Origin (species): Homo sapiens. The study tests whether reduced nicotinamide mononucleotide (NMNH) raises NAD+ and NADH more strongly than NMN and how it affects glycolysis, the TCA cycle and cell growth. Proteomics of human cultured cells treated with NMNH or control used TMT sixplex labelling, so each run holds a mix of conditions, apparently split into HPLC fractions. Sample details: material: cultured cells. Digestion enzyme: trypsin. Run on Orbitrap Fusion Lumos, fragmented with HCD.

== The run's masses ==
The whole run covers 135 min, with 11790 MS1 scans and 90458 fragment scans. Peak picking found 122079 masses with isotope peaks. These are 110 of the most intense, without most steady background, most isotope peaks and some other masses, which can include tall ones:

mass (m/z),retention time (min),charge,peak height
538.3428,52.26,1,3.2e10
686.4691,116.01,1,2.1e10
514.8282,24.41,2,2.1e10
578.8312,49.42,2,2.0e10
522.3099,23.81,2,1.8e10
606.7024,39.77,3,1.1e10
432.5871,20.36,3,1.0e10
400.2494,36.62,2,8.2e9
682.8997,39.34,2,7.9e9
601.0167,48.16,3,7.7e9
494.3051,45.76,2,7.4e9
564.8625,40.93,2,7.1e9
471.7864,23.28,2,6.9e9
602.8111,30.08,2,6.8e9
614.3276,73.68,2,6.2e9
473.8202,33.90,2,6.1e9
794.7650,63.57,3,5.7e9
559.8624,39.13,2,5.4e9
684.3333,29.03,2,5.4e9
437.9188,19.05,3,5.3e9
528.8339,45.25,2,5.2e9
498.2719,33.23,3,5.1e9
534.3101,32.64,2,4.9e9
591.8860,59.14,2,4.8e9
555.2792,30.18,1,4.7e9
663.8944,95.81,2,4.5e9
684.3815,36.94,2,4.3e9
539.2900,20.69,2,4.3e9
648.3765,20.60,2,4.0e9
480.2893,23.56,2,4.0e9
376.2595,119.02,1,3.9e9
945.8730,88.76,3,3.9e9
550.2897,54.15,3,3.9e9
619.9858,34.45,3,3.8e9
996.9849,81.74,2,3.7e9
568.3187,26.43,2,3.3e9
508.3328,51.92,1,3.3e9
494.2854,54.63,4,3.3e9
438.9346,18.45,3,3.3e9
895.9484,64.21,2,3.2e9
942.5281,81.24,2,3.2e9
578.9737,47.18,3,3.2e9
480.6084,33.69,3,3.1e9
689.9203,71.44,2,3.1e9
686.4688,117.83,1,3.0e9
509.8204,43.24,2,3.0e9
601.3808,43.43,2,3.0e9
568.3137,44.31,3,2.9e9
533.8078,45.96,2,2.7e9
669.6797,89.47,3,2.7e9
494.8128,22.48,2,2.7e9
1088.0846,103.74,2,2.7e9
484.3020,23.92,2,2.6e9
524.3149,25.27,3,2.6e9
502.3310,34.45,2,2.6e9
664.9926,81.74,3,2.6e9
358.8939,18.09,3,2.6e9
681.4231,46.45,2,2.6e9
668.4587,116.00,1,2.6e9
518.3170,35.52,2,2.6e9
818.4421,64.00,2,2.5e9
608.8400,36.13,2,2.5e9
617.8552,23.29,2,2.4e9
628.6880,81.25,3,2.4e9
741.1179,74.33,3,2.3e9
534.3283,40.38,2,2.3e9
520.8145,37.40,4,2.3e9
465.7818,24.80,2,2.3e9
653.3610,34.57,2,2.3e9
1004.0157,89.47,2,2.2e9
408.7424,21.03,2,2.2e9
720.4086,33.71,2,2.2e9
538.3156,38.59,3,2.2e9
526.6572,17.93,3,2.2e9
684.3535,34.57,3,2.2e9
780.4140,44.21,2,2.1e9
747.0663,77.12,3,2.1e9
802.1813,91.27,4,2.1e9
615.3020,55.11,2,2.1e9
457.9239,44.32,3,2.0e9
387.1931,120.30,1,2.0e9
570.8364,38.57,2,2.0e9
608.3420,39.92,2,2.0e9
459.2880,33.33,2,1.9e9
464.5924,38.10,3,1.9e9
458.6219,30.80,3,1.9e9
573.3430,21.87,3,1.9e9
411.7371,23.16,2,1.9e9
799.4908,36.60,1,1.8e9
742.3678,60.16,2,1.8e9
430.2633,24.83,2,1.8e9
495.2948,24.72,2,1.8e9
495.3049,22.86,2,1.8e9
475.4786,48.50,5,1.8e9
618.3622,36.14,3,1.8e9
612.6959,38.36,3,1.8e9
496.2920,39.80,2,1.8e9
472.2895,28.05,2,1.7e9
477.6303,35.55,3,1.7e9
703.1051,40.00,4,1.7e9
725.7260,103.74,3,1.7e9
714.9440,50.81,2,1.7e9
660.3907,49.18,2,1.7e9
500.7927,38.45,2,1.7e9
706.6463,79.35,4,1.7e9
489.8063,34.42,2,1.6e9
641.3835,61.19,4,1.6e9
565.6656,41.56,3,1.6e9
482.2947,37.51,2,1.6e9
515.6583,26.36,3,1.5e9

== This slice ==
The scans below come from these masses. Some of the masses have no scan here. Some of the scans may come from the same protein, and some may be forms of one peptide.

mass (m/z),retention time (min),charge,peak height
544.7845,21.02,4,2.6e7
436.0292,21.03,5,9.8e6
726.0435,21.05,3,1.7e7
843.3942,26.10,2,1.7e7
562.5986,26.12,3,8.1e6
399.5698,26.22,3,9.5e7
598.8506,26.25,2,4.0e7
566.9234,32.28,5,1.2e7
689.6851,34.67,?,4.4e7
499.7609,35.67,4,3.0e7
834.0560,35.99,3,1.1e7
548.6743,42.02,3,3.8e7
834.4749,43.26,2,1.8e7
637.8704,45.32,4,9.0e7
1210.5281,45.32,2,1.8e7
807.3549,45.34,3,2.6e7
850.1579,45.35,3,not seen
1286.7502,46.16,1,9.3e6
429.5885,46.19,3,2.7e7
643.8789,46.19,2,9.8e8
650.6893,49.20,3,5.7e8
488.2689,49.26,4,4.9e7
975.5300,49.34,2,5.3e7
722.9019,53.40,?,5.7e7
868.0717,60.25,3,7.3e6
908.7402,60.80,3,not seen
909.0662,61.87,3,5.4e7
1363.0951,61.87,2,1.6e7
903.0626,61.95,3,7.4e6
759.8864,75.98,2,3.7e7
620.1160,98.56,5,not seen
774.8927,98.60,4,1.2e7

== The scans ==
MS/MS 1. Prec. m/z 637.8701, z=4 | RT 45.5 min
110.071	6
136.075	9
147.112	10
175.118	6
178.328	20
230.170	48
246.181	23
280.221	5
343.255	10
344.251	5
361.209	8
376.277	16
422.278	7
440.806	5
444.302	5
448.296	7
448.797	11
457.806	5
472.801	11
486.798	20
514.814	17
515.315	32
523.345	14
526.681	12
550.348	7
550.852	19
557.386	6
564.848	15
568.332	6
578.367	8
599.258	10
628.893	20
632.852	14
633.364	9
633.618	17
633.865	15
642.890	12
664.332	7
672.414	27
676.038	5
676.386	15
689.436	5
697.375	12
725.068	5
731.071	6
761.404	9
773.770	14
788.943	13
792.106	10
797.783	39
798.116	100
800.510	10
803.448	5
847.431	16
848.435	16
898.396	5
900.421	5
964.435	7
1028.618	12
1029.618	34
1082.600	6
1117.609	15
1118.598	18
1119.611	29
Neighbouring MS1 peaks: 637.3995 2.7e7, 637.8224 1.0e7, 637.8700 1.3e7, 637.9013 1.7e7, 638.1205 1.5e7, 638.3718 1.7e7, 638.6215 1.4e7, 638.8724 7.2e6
Peaks accounted for:
y1 +K(+229.16)	376.28
y2 +F	523.35
y3 2+ +K(+229.16)	440.81
y5 2+ +QF	578.37
y6 2+ +E	642.89
y8 2+ +YE	788.94
b3 2+ +(+229.16)-K(+229.16)QQ	422.28
b4 2+ +E	486.80
b5 2+ +Y	568.33
b6 2+ +E	632.85
b7 2+ +E	697.38
b8 2+ +Q	761.40
b11 3+ +FK(+229.16)F	725.07
precursor-H2O 4+	633.36
precursor-NH3 4+	633.62
imm(Y)	136.08
whole tag	230.17
precursor-NH3 4+ isotope	633.87
Putative peptide: (+229.16)-K(+229.16)QQEYEEQFK(+229.16)FK(+229.16)
How sure: confident, 99%
Other possibilities: none found
Source protein: PSME3-interacting protein (PSME3IP1, Q9GZU8)

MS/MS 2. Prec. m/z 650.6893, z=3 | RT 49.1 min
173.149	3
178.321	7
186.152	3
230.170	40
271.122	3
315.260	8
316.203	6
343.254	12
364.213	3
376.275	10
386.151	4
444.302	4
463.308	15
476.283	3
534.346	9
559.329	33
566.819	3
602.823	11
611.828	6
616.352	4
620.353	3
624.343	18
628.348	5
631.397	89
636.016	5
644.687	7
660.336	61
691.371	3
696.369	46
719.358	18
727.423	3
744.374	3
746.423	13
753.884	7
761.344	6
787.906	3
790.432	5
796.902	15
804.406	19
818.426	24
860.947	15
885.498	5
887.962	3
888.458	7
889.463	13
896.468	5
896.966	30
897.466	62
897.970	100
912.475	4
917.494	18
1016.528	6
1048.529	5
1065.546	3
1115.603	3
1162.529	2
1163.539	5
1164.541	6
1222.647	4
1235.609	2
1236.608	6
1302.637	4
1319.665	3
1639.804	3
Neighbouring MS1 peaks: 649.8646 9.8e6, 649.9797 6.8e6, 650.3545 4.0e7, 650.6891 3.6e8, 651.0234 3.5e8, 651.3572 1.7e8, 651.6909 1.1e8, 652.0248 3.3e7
Peaks accounted for:
y1 +K(+229.16)	376.28
y2 +S	463.31
y3 +A	534.35
y4 +P	631.40
y4 2+	316.20
y5 +D	746.42
y8 2+ +VMR	566.82
y9 2+ +V	616.35
y10 2+ +C(+57.02)	696.37
y11 2+ +D	753.88
y12 2+ +T	804.41
b1 +(+229.16)-L	343.25
b2 +T	444.30
b3 +D	559.33
b4 +C(+57.02)	719.36
b5 +V	818.43
b6 +V	917.49
b7 +M	1048.53
b8 2+ +R	602.82
b9 +D	1319.67
b9 2+	660.34
b11 2+ +PA	744.37
y6-NH3	885.50
y8-NH3	1115.60
b9-NH3	1302.64
a1	315.26
a5	790.43
precursor-H2O 3+	644.69
whole tag	230.17
Putative peptide: (+229.16)-LTDC(+57.02)VVMRDPASK(+229.16)
How sure: confident, 99%
Other possibilities: none found
Source protein: Heterogeneous nuclear ribonucleoproteins A2/B1 (HNRNPA2B1, P22626)

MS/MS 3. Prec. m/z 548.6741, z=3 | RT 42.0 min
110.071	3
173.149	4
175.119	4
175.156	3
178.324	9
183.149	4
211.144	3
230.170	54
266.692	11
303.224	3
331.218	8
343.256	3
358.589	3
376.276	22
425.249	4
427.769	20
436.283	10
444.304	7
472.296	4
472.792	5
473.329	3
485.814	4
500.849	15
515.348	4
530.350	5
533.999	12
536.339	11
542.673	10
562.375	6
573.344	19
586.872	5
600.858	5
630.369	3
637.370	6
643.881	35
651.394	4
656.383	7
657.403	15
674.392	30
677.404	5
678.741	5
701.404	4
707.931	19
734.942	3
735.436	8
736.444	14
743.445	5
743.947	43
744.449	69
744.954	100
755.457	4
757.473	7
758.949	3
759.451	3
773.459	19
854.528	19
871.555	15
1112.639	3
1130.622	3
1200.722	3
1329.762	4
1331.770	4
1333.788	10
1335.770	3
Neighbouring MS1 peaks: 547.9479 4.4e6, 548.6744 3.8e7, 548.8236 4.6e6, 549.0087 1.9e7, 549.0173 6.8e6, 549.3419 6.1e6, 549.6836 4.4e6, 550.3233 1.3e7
Peaks accounted for:
y1 +K(+229.16)	376.28
y2 2+ +R	266.69
y5 +PLE	871.56
y5 2+	436.28
y6 2+ +V	485.81
y7 2+ +T	536.34
y8 +E	1200.72
y8 2+	600.86
y9 2+ +L	657.40
b1 +(+229.16)-T	331.22
b2 +L	444.30
b3 +E	573.34
b4 +T	674.39
b5 +V	773.46
b8 +PLE	1112.64
y2-NH3	515.35
y4-NH3	757.47
y5-NH3	854.53
y5-NH3 2+	427.77
b4-H2O	656.38
b5-H2O	755.46
a1	303.22
precursor-H2O 3+	542.67
whole tag	230.17
Putative peptide: (+229.16)-TLETVPLERK(+229.16)
How sure: confident, 99%
Other possibilities: none found
Source protein: Heterogeneous nuclear ribonucleoproteins A2/B1 (HNRNPA2B1, P22626)

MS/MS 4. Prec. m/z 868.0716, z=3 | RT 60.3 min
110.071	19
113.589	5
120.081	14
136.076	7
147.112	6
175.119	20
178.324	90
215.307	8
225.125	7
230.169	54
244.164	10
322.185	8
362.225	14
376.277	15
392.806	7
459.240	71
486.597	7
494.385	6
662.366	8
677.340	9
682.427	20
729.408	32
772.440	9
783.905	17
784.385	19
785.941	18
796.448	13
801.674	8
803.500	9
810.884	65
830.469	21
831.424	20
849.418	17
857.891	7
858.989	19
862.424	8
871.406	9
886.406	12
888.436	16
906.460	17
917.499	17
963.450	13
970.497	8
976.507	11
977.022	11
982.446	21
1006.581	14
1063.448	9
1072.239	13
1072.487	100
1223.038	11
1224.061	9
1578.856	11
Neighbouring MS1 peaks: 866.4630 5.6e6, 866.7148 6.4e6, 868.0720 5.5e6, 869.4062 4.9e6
Peaks accounted for:
y1 +R	175.12
y2 +F	322.19
y6	677.34
y9 +GPG	888.44
y17 2+	810.88
y22 2+	1072.49
b3 +(+229.16)-GGN(+0.98)	459.24
b8	982.45
b16 2+	857.89
b17 2+ +G	886.41
b19 2+ +PG	963.45
y9-NH3	871.41
b7-H2O	849.42
imm(F)	120.08
whole tag	230.17
Putative peptide: (+229.16)-GGN(+0.98)FGFGDSRGGGGNFGPGPGSNFR
How sure: fairly confident, 90%
Other possibilities: none found
Source protein: Heterogeneous nuclear ribonucleoproteins A2/B1 (HNRNPA2B1, P22626)

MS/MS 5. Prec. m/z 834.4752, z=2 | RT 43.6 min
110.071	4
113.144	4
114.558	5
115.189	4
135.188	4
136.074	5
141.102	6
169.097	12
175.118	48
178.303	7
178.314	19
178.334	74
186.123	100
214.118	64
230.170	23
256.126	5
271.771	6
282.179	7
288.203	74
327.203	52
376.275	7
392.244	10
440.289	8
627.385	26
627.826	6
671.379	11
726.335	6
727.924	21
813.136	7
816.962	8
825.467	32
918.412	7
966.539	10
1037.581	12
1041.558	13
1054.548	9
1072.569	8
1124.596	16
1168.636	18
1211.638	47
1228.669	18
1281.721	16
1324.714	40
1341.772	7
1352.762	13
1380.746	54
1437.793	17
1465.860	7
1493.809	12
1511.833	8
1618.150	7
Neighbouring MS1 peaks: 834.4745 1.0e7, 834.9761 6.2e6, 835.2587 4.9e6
Peaks accounted for:
y1 +R	175.12
y2 +I	288.20
y5 +PLE	627.39
y11	1228.67
y12 +I	1341.77
y12 2+	671.38
y13 2+ +I	727.92
b2 +NV	214.12
b3 +I	327.20
b4 +I	440.29
b10	1041.56
b13 +PLE	1380.75
b14 +I	1493.81
y8-NH3	966.54
y9-NH3	1037.58
y10-NH3	1124.60
y11-NH3	1211.64
y12-NH3	1324.71
y13-NH3	1437.79
a2	186.12
a13	1352.76
precursor-H2O 2+	825.47
Putative peptide: NVIISSAAERPLEIR
How sure: fairly confident, 90%
Other possibilities: none found
Source protein: Ribonuclease P protein subunit p30 (RPP30, P78346)

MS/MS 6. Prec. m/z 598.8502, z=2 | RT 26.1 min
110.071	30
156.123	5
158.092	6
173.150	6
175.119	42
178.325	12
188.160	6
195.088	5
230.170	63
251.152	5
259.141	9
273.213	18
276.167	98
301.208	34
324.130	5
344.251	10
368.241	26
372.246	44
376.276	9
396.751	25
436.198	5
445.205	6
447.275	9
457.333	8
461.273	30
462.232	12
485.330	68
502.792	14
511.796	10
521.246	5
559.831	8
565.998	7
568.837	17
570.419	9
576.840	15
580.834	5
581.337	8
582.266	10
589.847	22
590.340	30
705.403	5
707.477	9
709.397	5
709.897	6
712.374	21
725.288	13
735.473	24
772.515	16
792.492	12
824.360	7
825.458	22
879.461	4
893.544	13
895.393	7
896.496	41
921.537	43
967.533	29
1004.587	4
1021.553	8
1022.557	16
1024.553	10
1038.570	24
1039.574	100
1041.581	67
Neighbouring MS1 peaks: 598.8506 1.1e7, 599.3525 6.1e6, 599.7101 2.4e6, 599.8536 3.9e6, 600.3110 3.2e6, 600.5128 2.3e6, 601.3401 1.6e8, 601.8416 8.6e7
Peaks accounted for:
y1 +R	175.12
y2 +T	276.17
y4 +GE	462.23
y6 +LH	712.37
y7 +L	825.46
y8 +A	896.50
b1 +(+229.16)-A	301.21
b2 +A	372.25
b3 +L	485.33
b5 +LH	735.47
b5 2+	368.24
b6 +G	792.49
b6 2+	396.75
b7 +E	921.54
b7 2+	461.27
b8 2+ +T	511.80
y1-NH3	158.09
y2-NH3	259.14
y4-NH3	445.21
y5-NH3	582.27
b8-H2O 2+	502.79
a1	273.21
a2	344.25
a3	457.33
a5	707.48
a7	893.54
precursor-H2O 2+	589.85
precursor-NH3 2+	590.34
internal HG	195.09
internal LH	251.15
internal HGE	324.13
imm(H)	110.07
whole tag	230.17
Putative peptide: (+229.16)-AALLHGETR
How sure: confident, 99%
Other possibilities: none found
Source protein: Ribonuclease P protein subunit p30 (RPP30, P78346)

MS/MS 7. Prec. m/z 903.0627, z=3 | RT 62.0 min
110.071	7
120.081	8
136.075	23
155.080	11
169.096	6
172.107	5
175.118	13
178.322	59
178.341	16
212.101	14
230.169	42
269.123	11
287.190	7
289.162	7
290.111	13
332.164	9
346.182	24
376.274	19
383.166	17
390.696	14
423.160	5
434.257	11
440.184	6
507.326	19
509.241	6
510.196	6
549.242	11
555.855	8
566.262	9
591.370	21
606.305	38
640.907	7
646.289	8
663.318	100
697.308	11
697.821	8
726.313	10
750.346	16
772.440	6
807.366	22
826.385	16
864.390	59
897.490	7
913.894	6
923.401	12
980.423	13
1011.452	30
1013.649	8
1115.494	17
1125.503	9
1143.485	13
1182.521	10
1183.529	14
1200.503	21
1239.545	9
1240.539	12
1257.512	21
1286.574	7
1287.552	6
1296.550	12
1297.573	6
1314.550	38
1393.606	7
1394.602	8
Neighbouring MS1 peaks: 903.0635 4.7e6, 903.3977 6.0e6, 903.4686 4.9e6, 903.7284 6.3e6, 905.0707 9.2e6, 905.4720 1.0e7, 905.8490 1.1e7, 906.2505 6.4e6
Peaks accounted for:
y1 +R	175.12
y3 +GG	289.16
y4 +G	346.18
y5 +Y	509.24
y6 +G	566.26
y7 2+ +P	332.16
y8 +S	750.35
y9 +G	807.37
y10 +G	864.39
y11 +F	1011.45
y12 +N	1125.50
y13 +G	1182.52
y14 +G	1239.55
y15 +G	1296.55
y16 +P	1393.61
y16 2+	697.31
b1 +(+229.16)-G	287.19
b2 +F	434.26
b4 +GD	606.31
b5 +G	663.32
b6 +Y	826.39
b7 +N(-17.03)	923.40
b8 +G	980.42
b9 +Y	1143.49
b10 +G	1200.50
b11 +G	1257.51
b12 +G	1314.55
y6-NH3	549.24
y7-NH3	646.29
a9	1115.49
internal GP	155.08
internal GGP	212.10
internal GGGP	269.12
internal PGGGN	383.17
imm(F)	120.08
imm(Y)	136.08
whole tag	230.17
y13 isotope	1183.53
y14 isotope	1240.54
y16 isotope	1394.60
Putative peptide: (+229.16)-GFGDGYN(-17.03)GYGGGPGGGNFGGSPGYGGGR
How sure: leaning, 75%
Other possibilities: none found
Source protein: Heterogeneous nuclear ribonucleoproteins A2/B1 (HNRNPA2B1, P22626), if the peptide is right

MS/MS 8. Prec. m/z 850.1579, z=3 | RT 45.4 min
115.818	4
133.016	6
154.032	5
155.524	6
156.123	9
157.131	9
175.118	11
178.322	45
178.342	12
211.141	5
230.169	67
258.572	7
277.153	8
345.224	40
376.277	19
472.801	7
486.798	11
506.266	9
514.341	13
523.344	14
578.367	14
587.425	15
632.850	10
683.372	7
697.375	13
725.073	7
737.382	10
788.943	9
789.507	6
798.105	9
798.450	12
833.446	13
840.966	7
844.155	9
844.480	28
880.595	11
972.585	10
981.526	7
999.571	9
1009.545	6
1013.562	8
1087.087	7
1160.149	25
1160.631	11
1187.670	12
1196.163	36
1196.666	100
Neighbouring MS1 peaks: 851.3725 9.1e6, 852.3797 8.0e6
Same neutral mass as scan 1, at another charge and at about the same time. The peaks in common include that scan's b4 2+, b6 2+, b7 2+, y1, y2, y5 2+ and y8 2+.
Peaks accounted for:
y1 +K(+229.16)	376.28
y2 +F	523.34
y3 +K(+229.16)	880.60
y4 2+ +F	514.34
y5 2+ +Q	578.37
y8 2+ +YEE	788.94
y11 2+ +QQE	981.53
b1 +(+229.16)-K(+229.16)	587.43
b4 +QQE	972.59
b4 2+	486.80
b6 2+ +YE	632.85
b7 2+ +E	697.38
b10 2+ +QFK(+229.16)	1013.56
b11 2+ +F	1087.09
precursor-H2O 3+	844.16
precursor-NH3 3+	844.48
whole tag	230.17
Putative peptide: (+229.16)-K(+229.16)QQEYEEQFK(+229.16)FK(+229.16)
How sure: confident, 99%
Other possibilities: none found
Source protein: PSME3-interacting protein (PSME3IP1, Q9GZU8)

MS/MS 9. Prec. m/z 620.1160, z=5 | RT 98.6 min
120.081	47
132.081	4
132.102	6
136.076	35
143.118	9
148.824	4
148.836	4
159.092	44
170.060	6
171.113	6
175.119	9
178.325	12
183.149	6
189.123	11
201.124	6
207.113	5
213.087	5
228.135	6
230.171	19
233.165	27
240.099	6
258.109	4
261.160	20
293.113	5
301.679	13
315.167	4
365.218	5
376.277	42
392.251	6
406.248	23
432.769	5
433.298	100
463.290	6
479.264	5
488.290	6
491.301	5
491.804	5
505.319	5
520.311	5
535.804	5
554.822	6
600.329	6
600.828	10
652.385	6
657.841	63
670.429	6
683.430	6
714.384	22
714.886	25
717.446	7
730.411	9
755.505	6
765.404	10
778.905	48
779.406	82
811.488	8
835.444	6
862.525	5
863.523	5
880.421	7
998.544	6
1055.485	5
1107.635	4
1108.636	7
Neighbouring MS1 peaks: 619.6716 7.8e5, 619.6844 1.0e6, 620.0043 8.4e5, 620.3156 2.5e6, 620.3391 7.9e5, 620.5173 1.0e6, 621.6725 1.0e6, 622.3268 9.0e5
Peaks accounted for:
y1 +K(+229.16)	376.28
y2 +G	433.30
b2 +LF	261.16
b5 +IGG	488.29
y3-NH3 2+	301.68
y4-NH3	730.41
a2	233.17
internal IGG	228.14
internal GGLS	315.17
imm(F)	120.08
imm(Y)	136.08
imm(W)	159.09
whole tag	230.17
Putative peptide: LFIGGLSFETTEESLRNYYEQWGK(+229.16)
How sure: tentative, 60%
Other possibilities: none found
Source protein: Heterogeneous nuclear ribonucleoproteins A2/B1 (HNRNPA2B1, P22626), if the peptide is right

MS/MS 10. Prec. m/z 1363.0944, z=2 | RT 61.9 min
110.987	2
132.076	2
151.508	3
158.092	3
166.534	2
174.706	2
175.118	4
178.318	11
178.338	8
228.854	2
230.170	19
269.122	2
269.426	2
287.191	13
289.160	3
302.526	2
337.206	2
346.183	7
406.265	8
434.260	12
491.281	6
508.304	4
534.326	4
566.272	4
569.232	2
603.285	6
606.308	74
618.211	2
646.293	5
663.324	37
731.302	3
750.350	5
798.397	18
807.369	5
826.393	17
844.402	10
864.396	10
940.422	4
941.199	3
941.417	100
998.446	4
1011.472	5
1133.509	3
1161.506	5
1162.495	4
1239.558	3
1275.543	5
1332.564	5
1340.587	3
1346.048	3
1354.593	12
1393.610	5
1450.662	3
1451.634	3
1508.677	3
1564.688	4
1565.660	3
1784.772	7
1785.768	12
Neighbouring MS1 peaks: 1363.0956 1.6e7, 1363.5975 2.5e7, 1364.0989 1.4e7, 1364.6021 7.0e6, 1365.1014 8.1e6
Peaks accounted for:
y1 +R	175.12
y3 +GG	289.16
y4 +G	346.18
y6 +GY	566.27
y8 +SP	750.35
y9 +G	807.37
y10 +G	864.40
y11 +F	1011.47
y14 +GGN	1239.56
y16 +PG	1393.61
y17 +G	1450.66
y19 +GG	1564.69
y21 +GY	1784.77
b1 +(+229.16)-G	287.19
b2 +F	434.26
b3 +G	491.28
b4 +D	606.31
b5 +G	663.32
b6 +Y	826.39
b7 +N(+0.98)	941.42
b8 +G	998.45
b9 +Y	1161.51
b11 +GG	1275.54
b12 +G	1332.56
y1-NH3	158.09
y7-NH3	646.29
a2	406.27
a6	798.40
a9	1133.51
precursor-NH3 2+	1354.59
internal GGGP	269.12
whole tag	230.17
y21 isotope	1785.77
Putative peptide: (+229.16)-GFGDGYN(+0.98)GYGGGPGGGNFGGSPGYGGGR
How sure: confident, 99%
Other possibilities: none found
Source protein: Heterogeneous nuclear ribonucleoproteins A2/B1 (HNRNPA2B1, P22626)

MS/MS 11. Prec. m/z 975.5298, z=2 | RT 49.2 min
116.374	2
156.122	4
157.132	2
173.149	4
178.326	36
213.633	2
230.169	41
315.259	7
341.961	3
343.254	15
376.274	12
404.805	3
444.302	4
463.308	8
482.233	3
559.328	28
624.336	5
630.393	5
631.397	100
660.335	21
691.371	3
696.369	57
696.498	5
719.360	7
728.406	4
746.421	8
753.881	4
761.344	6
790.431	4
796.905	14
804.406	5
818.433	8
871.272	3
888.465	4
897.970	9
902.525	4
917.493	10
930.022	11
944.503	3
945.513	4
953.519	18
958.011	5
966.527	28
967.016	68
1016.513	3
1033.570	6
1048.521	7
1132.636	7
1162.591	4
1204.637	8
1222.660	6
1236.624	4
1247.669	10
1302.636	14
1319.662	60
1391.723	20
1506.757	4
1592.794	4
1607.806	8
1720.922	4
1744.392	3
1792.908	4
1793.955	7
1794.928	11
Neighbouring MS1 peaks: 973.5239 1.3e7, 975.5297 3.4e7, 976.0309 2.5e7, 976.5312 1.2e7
Same neutral mass as scan 2, at another charge and at about the same time. Shared peaks include scan 2's b9 2+, y1, y2, y4, y5, y10 2+, y11 2+ and y12 2+.
Peaks accounted for:
y1 +K(+229.16)	376.27
y2 +S	463.31
y4 +PA	631.40
y5 +D	746.42
y6 +R	902.53
y7 +M	1033.57
y8 +V	1132.64
y10 +C(+57.02)V	1391.72
y10 2+	696.37
y11 +D	1506.76
y11 2+	753.88
y12 +T	1607.81
y12 2+	804.41
b1 +(+229.16)-L	343.25
b2 +T	444.30
b3 +D	559.33
b4 +C(+57.02)	719.36
b5 +V	818.43
b6 +V	917.49
b8 +MR	1204.64
b9 +D	1319.66
b9 2+	660.34
y5-H2O	728.41
b9-NH3	1302.64
a1	315.26
a5	790.43
precursor-H2O 2+	966.53
precursor-NH3 2+	967.02
whole tag	230.17
Putative peptide: (+229.16)-LTDC(+57.02)VVMRDPASK(+229.16)
How sure: confident, 99%
Other possibilities: none found
Source protein: Heterogeneous nuclear ribonucleoproteins A2/B1 (HNRNPA2B1, P22626)

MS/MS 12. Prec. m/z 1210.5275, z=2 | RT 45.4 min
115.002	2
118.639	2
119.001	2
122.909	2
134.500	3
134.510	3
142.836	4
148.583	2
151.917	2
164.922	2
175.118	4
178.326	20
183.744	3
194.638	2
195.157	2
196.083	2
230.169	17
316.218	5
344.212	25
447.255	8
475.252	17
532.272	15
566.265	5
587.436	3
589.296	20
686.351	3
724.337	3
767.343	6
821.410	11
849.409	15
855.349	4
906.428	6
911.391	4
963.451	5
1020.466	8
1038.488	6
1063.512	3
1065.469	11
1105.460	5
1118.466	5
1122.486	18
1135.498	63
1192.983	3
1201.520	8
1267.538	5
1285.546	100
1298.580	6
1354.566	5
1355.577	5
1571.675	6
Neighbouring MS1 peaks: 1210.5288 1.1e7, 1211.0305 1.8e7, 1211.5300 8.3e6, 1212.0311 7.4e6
Peaks accounted for:
y1 +R	175.12
y6	566.27
y9 +GGS	767.34
y11 +GS	911.39
y13 +PG	1065.47
y14 +G	1122.49
y15 +Y	1285.55
b1 +(+229.16)-N	344.21
b2 +M	475.25
b3 +G	532.27
b4 +G	589.30
b5 +P	686.35
b6 +Y	849.41
b7 +G	906.43
b8 +G	963.45
b9 +G	1020.47
b10 +N(+0.98)	1135.50
b12 +YG	1355.58
y14-NH3	1105.46
y15-H2O	1267.54
b10-NH3	1118.47
a1	316.22
a2	447.26
a6	821.41
precursor-H2O 2+	1201.52
whole tag	230.17
Putative peptide: (+229.16)-NMGGPYGGGN(+0.98)YGPGGSGGSGGYGGR
How sure: confident, 99%
Other possibilities: none found
Source protein: Heterogeneous nuclear ribonucleoproteins A2/B1 (HNRNPA2B1, P22626)

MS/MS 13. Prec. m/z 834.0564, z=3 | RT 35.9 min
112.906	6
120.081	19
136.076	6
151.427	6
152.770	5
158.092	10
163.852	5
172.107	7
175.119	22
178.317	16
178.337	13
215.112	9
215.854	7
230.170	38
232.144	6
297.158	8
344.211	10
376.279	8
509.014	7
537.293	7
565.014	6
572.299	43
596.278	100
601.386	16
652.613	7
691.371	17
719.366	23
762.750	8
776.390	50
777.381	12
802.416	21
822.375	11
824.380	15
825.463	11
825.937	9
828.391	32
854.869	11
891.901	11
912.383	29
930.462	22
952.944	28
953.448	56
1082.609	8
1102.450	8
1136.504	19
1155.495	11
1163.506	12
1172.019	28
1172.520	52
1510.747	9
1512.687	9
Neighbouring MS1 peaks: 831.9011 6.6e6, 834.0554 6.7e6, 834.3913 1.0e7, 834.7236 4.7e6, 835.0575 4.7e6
Peaks accounted for:
y1 +R	175.12
y6	596.28
y10	912.38
b2 +(+229.16)-GG	344.21
b5 +GGN	572.30
b6 +F	719.37
b7 +G	776.39
b9 +PG	930.46
b19 2+	952.94
y1-NH3	158.09
y2-NH3	215.11
a6	691.37
imm(F)	120.08
imm(Y)	136.08
whole tag	230.17
b19 2+ isotope	953.45
Putative peptide: (+229.16)-GGGGNFGPGPGSNFRGGSDGYGSGR
How sure: fairly confident, 90%
Other possibilities: none found
Source protein: Heterogeneous nuclear ribonucleoproteins A2/B1 (HNRNPA2B1, P22626)

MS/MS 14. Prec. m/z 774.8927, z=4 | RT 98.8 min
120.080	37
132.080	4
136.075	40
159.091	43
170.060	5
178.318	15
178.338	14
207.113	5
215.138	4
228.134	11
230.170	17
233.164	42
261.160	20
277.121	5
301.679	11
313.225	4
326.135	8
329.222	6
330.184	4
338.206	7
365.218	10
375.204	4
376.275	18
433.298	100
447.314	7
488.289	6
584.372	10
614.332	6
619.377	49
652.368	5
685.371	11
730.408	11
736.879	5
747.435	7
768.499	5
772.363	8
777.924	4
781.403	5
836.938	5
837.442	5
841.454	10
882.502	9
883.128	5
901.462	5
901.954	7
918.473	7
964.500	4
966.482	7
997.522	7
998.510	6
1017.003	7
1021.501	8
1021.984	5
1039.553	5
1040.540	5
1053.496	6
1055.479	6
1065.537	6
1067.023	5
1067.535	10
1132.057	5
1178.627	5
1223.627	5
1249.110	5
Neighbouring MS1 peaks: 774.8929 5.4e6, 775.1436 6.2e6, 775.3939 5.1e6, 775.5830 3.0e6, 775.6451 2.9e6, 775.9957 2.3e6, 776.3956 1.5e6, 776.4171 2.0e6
Peaks accounted for:
y1 +K(+229.16)	376.28
y2 +G	433.30
y3 +W	619.38
y4 +Q	747.44
y6 +YE	1039.55
y9 2+ +RNY	736.88
y11 2+ +SL	836.94
y12 2+ +E	901.46
y15 2+ +TTE	1067.02
b2 +LF	261.16
b5 +IGG	488.29
y3-NH3 2+	301.68
y4-NH3	730.41
a2	233.16
internal IGG	228.13
internal FIGG	375.20
imm(F)	120.08
imm(Y)	136.08
imm(W)	159.09
whole tag	230.17
y11 2+ isotope	837.44
Putative peptide: LFIGGLSFETTEESLRNYYEQWGK(+229.16)
How sure: fairly confident, 90%
Other possibilities: none found
Source protein: Heterogeneous nuclear ribonucleoproteins A2/B1 (HNRNPA2B1, P22626)

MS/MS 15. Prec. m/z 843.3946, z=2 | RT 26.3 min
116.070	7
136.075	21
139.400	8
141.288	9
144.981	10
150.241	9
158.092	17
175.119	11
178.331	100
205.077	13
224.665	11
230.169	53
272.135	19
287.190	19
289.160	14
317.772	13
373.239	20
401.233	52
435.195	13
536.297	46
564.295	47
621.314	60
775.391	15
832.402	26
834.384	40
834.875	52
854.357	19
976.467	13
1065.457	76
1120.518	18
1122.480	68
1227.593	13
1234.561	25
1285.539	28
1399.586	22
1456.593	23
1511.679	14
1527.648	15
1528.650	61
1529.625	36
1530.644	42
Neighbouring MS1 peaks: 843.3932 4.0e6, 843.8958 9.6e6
Compared with scan 12, the neutral mass is about 734.27 Da lighter. The peaks in common include scan 12's y1, y13, y14 and y15. Moved by the same mass: that scan's b10 to 401.23 (b2 here), b12 to 621.31 (b4 here).
Peaks accounted for:
y1 +R	175.12
y3 +GG	289.16
y13	1065.46
y14 +G	1122.48
y15 +Y	1285.54
y16 +N	1399.59
b1 +(+229.16)-G	287.19
b2 +N	401.23
b3 +Y	564.30
b4 +G	621.31
b6 +PG	775.39
b7 +G	832.40
b9 +SG	976.47
b11 +GS	1120.52
b13 +GG	1234.56
b16 +YGG	1511.68
y1-NH3	158.09
y3-NH3	272.14
y4-NH3	435.20
a2	373.24
a3	536.30
precursor-H2O 2+	834.38
precursor-NH3 2+	834.88
imm(Y)	136.08
whole tag	230.17
Putative peptide: (+229.16)-GNYGPGGSGGSGGYGGR
How sure: confident, 99%
Other possibilities: none found
Source protein: Heterogeneous nuclear ribonucleoproteins A2/B1 (HNRNPA2B1, P22626)

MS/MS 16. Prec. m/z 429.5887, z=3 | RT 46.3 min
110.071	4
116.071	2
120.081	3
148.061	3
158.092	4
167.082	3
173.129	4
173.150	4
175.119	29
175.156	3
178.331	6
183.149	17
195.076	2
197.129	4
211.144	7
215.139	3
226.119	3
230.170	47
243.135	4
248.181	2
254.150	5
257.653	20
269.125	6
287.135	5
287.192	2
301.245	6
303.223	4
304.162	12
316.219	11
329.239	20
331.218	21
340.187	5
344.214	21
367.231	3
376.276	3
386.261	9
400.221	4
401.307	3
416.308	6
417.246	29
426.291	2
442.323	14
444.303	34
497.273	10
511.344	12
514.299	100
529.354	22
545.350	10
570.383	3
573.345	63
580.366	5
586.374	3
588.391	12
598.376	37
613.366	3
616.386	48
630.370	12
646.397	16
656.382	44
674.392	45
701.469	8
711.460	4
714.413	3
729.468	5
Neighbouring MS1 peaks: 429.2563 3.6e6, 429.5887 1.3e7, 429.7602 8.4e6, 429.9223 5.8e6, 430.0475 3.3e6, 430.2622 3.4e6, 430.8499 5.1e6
Relative to scan 3, this peptide measures about 357.26 Da lighter. Shared peaks include scan 3's b1, b2, b3 and b4. Shifted by that mass, divided by the ion's charge: scan 3's y5 to 514.30 (y4 here), y5 2+ to 257.65 (y4 2+ here).
Peaks accounted for:
y1 +R	175.12
y2 +E	304.16
y3 +L	417.25
y4 +P	514.30
y4 2+	257.65
y5 +V	613.37
y6 +T	714.41
b1 +(+229.16)-T	331.22
b2 +L	444.30
b3 +E	573.35
b4 +T	674.39
y1-NH3	158.09
y2-NH3	287.14
y3-NH3	400.22
y4-NH3	497.27
b2-H2O	426.29
b4-H2O	656.38
a1	303.22
a2	416.31
a3	545.35
a4	646.40
internal PL-CO	183.15
internal VP	197.13
internal PL	211.14
internal LE-CO	215.14
internal LE	243.14
internal PLE	340.19
whole tag	230.17
Putative peptide: (+229.16)-TLETVPLER
How sure: confident, 99%
Other possibilities: none found
Source protein: Heterogeneous nuclear ribonucleoproteins A2/B1 (HNRNPA2B1, P22626)

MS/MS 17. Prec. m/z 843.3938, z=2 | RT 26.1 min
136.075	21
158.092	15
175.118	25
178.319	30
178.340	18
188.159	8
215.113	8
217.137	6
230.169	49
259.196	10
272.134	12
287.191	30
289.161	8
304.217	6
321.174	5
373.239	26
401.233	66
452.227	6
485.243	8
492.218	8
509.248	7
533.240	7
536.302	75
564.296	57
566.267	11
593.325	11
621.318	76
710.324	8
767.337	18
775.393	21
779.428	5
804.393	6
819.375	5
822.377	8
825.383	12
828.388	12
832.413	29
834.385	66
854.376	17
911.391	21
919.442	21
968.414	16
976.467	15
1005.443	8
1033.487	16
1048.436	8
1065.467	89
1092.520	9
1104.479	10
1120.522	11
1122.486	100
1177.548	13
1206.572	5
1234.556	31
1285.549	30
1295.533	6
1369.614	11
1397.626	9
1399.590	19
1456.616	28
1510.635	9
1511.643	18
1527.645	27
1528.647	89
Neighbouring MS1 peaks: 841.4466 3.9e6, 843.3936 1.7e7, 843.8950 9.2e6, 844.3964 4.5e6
The same precursor as scan 15 and at about the same time. Shared peaks include that scan's b11, b13, y1, y3, y13, y14, y15 and y16.
Peaks accounted for:
y1 +R	175.12
y3 +GG	289.16
y4 +Y	452.23
y5 +G	509.25
y6 +G	566.27
y8 +GS	710.32
y9 +G	767.34
y10 +S	854.38
y11 +G	911.39
y12 +G	968.41
y13 +P	1065.47
y13 2+	533.24
y14 +G	1122.49
y15 +Y	1285.55
y16 +N	1399.59
b1 +(+229.16)-G	287.19
b2 +N	401.23
b3 +Y	564.30
b4 +G	621.32
b6 +PG	775.39
b7 +G	832.41
b8 +S	919.44
b9 +G	976.47
b10 +G	1033.49
b11 +S	1120.52
b12 +G	1177.55
b13 +G	1234.56
b14 +Y	1397.63
y1-NH3	158.09
y2-NH3	215.11
y3-NH3	272.13
y5-NH3	492.22
y13-NH3	1048.44
y14-H2O	1104.48
a1	259.20
a2	373.24
a3	536.30
a4	593.33
a11	1092.52
a13	1206.57
precursor-H2O 2+	834.39
imm(Y)	136.08
whole tag	230.17
Putative peptide: (+229.16)-GNYGPGGSGGSGGYGGR
How sure: confident, 99%
Other possibilities: none found
Source protein: Heterogeneous nuclear ribonucleoproteins A2/B1 (HNRNPA2B1, P22626)

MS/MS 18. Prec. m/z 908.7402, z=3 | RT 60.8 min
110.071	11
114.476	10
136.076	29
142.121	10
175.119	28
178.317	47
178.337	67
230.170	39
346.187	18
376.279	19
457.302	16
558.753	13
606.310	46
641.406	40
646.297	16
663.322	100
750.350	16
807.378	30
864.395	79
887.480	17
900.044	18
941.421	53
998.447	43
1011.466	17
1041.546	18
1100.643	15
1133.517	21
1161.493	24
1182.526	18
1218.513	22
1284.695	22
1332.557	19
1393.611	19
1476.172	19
Compared with scan 10, the neutral mass is about 0.98 Da lighter. Shared peaks include that scan's b5, y1, y4, y8, y9, y10, y11 and y16.
Peaks accounted for:
y1 +R	175.12
y4 +GGG	346.19
y8	750.35
y9 +G	807.38
y10 +G	864.40
y11 +F	1011.47
y13 +GN	1182.53
y16 +PGG	1393.61
b4	606.31
b5 +G	663.32
y7-NH3	646.30
imm(Y)	136.08
whole tag	230.17
Putative peptide: (+229.16)-GFGDGYNGYGGGPGGGNFGGSPGYGGGR
How sure: fairly confident, 90%
Other possibilities: none found
Source protein: Heterogeneous nuclear ribonucleoproteins A2/B1 (HNRNPA2B1, P22626)

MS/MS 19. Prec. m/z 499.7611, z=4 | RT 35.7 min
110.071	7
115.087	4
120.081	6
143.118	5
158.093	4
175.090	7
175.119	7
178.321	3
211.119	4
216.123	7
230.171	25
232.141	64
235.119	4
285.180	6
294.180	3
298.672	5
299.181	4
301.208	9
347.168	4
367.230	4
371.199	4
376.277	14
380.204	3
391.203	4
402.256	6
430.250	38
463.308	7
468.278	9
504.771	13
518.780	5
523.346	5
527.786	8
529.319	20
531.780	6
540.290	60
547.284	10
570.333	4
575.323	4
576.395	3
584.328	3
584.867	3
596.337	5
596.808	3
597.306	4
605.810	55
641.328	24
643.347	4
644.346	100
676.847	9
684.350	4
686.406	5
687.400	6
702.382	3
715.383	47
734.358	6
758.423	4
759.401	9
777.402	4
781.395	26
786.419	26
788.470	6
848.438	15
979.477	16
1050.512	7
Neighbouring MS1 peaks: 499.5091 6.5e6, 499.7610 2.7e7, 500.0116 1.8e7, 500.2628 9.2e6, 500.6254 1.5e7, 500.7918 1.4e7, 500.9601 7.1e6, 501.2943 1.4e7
Peaks accounted for:
y1 +R	175.12
y2 +G	232.14
y3 +D	347.17
y5 +SI	547.28
y7 +PH	781.40
y7 2+	391.20
y9 2+ +AR	504.77
y10 2+ +A	540.29
y11 2+ +M	605.81
y12 2+ +A	641.33
y13 2+ +A	676.85
y14 2+ +D	734.36
b1 +(+229.16)-A	301.21
b2 +E	430.25
b3 +V	529.32
b4 +D	644.35
b5 +A	715.38
b6 +A	786.42
y1-NH3	158.09
y10-NH3 2+	531.78
y11-H2O 2+	596.81
a2	402.26
a6	758.42
internal PH	235.12
internal AAR	299.18
imm(H)	110.07
whole tag	230.17
y11-H2O 2+ isotope	597.31
Putative peptide: (+229.16)-AEVDAAMAARPHSIDGR
How sure: confident, 99%
Other possibilities: none found
Source protein: Heterogeneous nuclear ribonucleoproteins A2/B1 (HNRNPA2B1, P22626)

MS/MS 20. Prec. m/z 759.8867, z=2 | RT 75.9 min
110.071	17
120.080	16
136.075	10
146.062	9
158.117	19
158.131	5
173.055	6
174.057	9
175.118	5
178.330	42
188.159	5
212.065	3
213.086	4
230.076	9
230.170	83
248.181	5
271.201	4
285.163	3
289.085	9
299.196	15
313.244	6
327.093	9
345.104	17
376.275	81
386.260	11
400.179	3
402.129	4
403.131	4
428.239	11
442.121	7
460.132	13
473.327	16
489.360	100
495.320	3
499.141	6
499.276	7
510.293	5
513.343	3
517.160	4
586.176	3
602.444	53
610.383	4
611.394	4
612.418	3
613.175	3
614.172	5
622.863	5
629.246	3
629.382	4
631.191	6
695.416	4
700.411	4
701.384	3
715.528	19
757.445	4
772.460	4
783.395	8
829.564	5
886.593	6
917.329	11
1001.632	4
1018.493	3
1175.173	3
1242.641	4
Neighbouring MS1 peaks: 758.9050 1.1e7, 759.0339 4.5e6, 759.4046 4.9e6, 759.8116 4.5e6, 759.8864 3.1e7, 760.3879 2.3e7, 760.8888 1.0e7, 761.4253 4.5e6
Peaks accounted for:
y1 +K(+229.16)	376.28
y2 +I	489.36
y3 +I	602.44
y4 +L	715.53
y5 +N	829.56
y6 +G	886.59
b1 +(+42.01)-M	174.06
b2 +D	289.09
b4 +GG	403.13
b9	917.33
a1	146.06
internal DG	173.06
internal DGG	230.08
internal DGGD	345.10
internal DGNL	400.18
internal DDGN	402.13
whole tag	230.17
Putative peptide: (+42.01)-MDGGDDGNLIIK(+229.16)
How sure: confident, 99%
Other possibilities: none found
Source protein: PSME3-interacting protein (PSME3IP1, Q9GZU8)

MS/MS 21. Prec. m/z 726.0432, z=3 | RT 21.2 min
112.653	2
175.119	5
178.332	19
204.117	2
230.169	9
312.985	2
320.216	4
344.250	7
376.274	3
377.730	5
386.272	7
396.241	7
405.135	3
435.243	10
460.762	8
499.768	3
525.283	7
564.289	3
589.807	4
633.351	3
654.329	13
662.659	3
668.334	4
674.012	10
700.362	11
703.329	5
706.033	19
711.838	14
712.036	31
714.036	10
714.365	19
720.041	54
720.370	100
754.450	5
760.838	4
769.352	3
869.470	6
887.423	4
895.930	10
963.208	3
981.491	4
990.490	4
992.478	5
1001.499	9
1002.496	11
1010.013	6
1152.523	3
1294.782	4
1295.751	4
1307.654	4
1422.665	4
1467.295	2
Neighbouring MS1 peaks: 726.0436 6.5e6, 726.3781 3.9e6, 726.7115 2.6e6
Peaks accounted for:
y1 +R	175.12
y4 2+ +QK(+229.16)M	396.24
y5 2+ +E	460.76
y6 2+ +E	525.28
y7 2+ +E	589.81
y8 +E	1307.65
y8 2+	654.33
y9 +D	1422.67
y9 2+	711.84
y10 2+ +D	769.35
y12 2+ +PR	895.93
b1 +(+229.16)-R	386.27
b3 2+ +PR	320.22
b4 +D	754.45
b4 2+	377.73
b5 +D	869.47
b5 2+	435.24
b6 2+ +E	499.77
b7 2+ +E	564.29
b12 2+	1001.50
y9-NH3 2+	703.33
y10-NH3 2+	760.84
y12-NH3 2+	887.42
b6-NH3	981.49
precursor-H2O 3+	720.04
precursor-NH3 3+	720.37
whole tag	230.17
Putative peptide: (+229.16)-RPRDDEEEEQK(+229.16)MR
How sure: confident, 99%
Other possibilities: none found
Source protein: Beta-catenin-like protein 1 (CTNNBL1, Q8WYA6)

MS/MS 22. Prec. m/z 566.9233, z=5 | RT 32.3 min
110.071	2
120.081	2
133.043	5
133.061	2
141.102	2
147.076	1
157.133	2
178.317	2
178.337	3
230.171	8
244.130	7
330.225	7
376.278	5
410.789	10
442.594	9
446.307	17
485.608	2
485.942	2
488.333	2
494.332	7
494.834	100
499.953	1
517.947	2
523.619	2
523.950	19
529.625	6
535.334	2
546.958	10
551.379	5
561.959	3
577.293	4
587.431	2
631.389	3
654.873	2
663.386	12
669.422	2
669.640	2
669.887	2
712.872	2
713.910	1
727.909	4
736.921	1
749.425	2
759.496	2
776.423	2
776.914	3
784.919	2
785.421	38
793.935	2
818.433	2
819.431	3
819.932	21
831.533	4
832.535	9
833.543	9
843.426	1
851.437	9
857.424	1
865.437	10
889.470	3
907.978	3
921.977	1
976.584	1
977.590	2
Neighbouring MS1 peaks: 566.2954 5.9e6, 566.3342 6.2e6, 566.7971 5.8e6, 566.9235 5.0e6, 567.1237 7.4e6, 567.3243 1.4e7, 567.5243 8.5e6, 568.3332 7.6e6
Peaks accounted for:
y1 +K(+229.16)	376.28
y3 2+ +SK(+229.16)	410.79
y4 2+ +A	446.31
y5 2+ +P	494.83
y5 3+	330.23
y6 2+ +L	551.38
y7 2+ +C(+57.02)	631.39
b1 +(+229.16)-K(+229.16)	587.43
b8 2+	663.39
b8 3+	442.59
b9 2+ +E	727.91
b9 3+	485.61
b10 2+ +D	785.42
b10 3+	523.95
b11 2+ +C(+57.02)	865.44
b11 3+	577.29
b12 2+ +L	921.98
b8-NH3 2+	654.87
b10-H2O 2+	776.42
b10-NH3 2+	776.91
imm(C(cam))	133.04
whole tag	230.17
b9 3+ isotope	485.94
Putative peptide: (+229.16)-K(+229.16)PRPSEGDEDC(+57.02)LPASK(+229.16)K(+229.16)
How sure: confident, 99%
Other possibilities: none found
Source protein: Ribonuclease P protein subunit p30 (RPP30, P78346)

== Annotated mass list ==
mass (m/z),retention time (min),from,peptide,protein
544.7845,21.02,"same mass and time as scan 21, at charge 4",(+229.16)-RPRDDEEEEQK(+229.16)MR,CTNNBL1
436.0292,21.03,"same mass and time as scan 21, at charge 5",(+229.16)-RPRDDEEEEQK(+229.16)MR,CTNNBL1
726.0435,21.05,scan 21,(+229.16)-RPRDDEEEEQK(+229.16)MR,CTNNBL1
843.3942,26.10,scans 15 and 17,(+229.16)-GNYGPGGSGGSGGYGGR,HNRNPA2B1
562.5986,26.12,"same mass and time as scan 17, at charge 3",(+229.16)-GNYGPGGSGGSGGYGGR,HNRNPA2B1
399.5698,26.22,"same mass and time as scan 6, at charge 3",(+229.16)-AALLHGETR,RPP30
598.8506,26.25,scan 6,(+229.16)-AALLHGETR,RPP30
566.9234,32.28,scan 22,(+229.16)-K(+229.16)PRPSEGDEDC(+57.02)LPASK(+229.16)K(+229.16),RPP30
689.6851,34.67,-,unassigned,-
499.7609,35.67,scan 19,(+229.16)-AEVDAAMAARPHSIDGR,HNRNPA2B1
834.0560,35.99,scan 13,(+229.16)-GGGGNFGPGPGSNFRGGSDGYGSGR,HNRNPA2B1
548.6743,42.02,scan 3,(+229.16)-TLETVPLERK(+229.16),HNRNPA2B1
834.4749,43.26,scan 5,NVIISSAAERPLEIR,RPP30
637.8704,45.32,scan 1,(+229.16)-K(+229.16)QQEYEEQFK(+229.16)FK(+229.16),PSME3IP1
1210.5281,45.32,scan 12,(+229.16)-NMGGPYGGGN(+0.98)YGPGGSGGSGGYGGR,HNRNPA2B1
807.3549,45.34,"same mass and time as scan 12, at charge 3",(+229.16)-NMGGPYGGGN(+0.98)YGPGGSGGSGGYGGR,HNRNPA2B1
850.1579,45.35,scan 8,(+229.16)-K(+229.16)QQEYEEQFK(+229.16)FK(+229.16),PSME3IP1
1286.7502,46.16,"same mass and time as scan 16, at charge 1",(+229.16)-TLETVPLER,HNRNPA2B1
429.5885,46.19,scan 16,(+229.16)-TLETVPLER,HNRNPA2B1
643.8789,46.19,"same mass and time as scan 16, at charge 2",(+229.16)-TLETVPLER,HNRNPA2B1
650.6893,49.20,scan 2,(+229.16)-LTDC(+57.02)VVMRDPASK(+229.16),HNRNPA2B1
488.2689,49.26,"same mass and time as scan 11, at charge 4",(+229.16)-LTDC(+57.02)VVMRDPASK(+229.16),HNRNPA2B1
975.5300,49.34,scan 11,(+229.16)-LTDC(+57.02)VVMRDPASK(+229.16),HNRNPA2B1
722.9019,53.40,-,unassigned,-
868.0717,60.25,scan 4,(+229.16)-GGN(+0.98)FGFGDSRGGGGNFGPGPGSNFR,HNRNPA2B1
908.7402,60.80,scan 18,(+229.16)-GFGDGYNGYGGGPGGGNFGGSPGYGGGR,HNRNPA2B1
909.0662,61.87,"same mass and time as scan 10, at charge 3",(+229.16)-GFGDGYN(+0.98)GYGGGPGGGNFGGSPGYGGGR,HNRNPA2B1
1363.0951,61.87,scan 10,(+229.16)-GFGDGYN(+0.98)GYGGGPGGGNFGGSPGYGGGR,HNRNPA2B1
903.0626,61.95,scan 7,(+229.16)-GFGDGYN(-17.03)GYGGGPGGGNFGGSPGYGGGR (uncertain),"HNRNPA2B1, if the peptide is right"
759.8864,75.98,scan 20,(+42.01)-MDGGDDGNLIIK(+229.16),PSME3IP1
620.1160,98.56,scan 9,LFIGGLSFETTEESLRNYYEQWGK(+229.16) (uncertain),"HNRNPA2B1, if the peptide is right"
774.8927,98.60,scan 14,LFIGGLSFETTEESLRNYYEQWGK(+229.16),HNRNPA2B1

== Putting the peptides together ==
- Scans 1, 8 and 20: 2 peptides of PSME3-interacting protein (PSME3IP1, Q9GZU8). These scans cover residues 1-12 and 65-76 of its 254 residues.
- Scans 2, 3, 4, 10, 11, 12, 13, 14, 15, 16, 17, 18 and 19: 10 peptides of Heterogeneous nuclear ribonucleoproteins A2/B1 (HNRNPA2B1, P22626). These scans cover residues 4-13, 23-59, 73-89, 204-266 and 326-350 of its 353 residues. Scans 7 and 9 may belong here too.
- Scans 5, 6 and 22: 3 peptides of Ribonuclease P protein subunit p30 (RPP30, P78346). These scans cover residues 184-198, 227-235 and 247-263 of its 268 residues.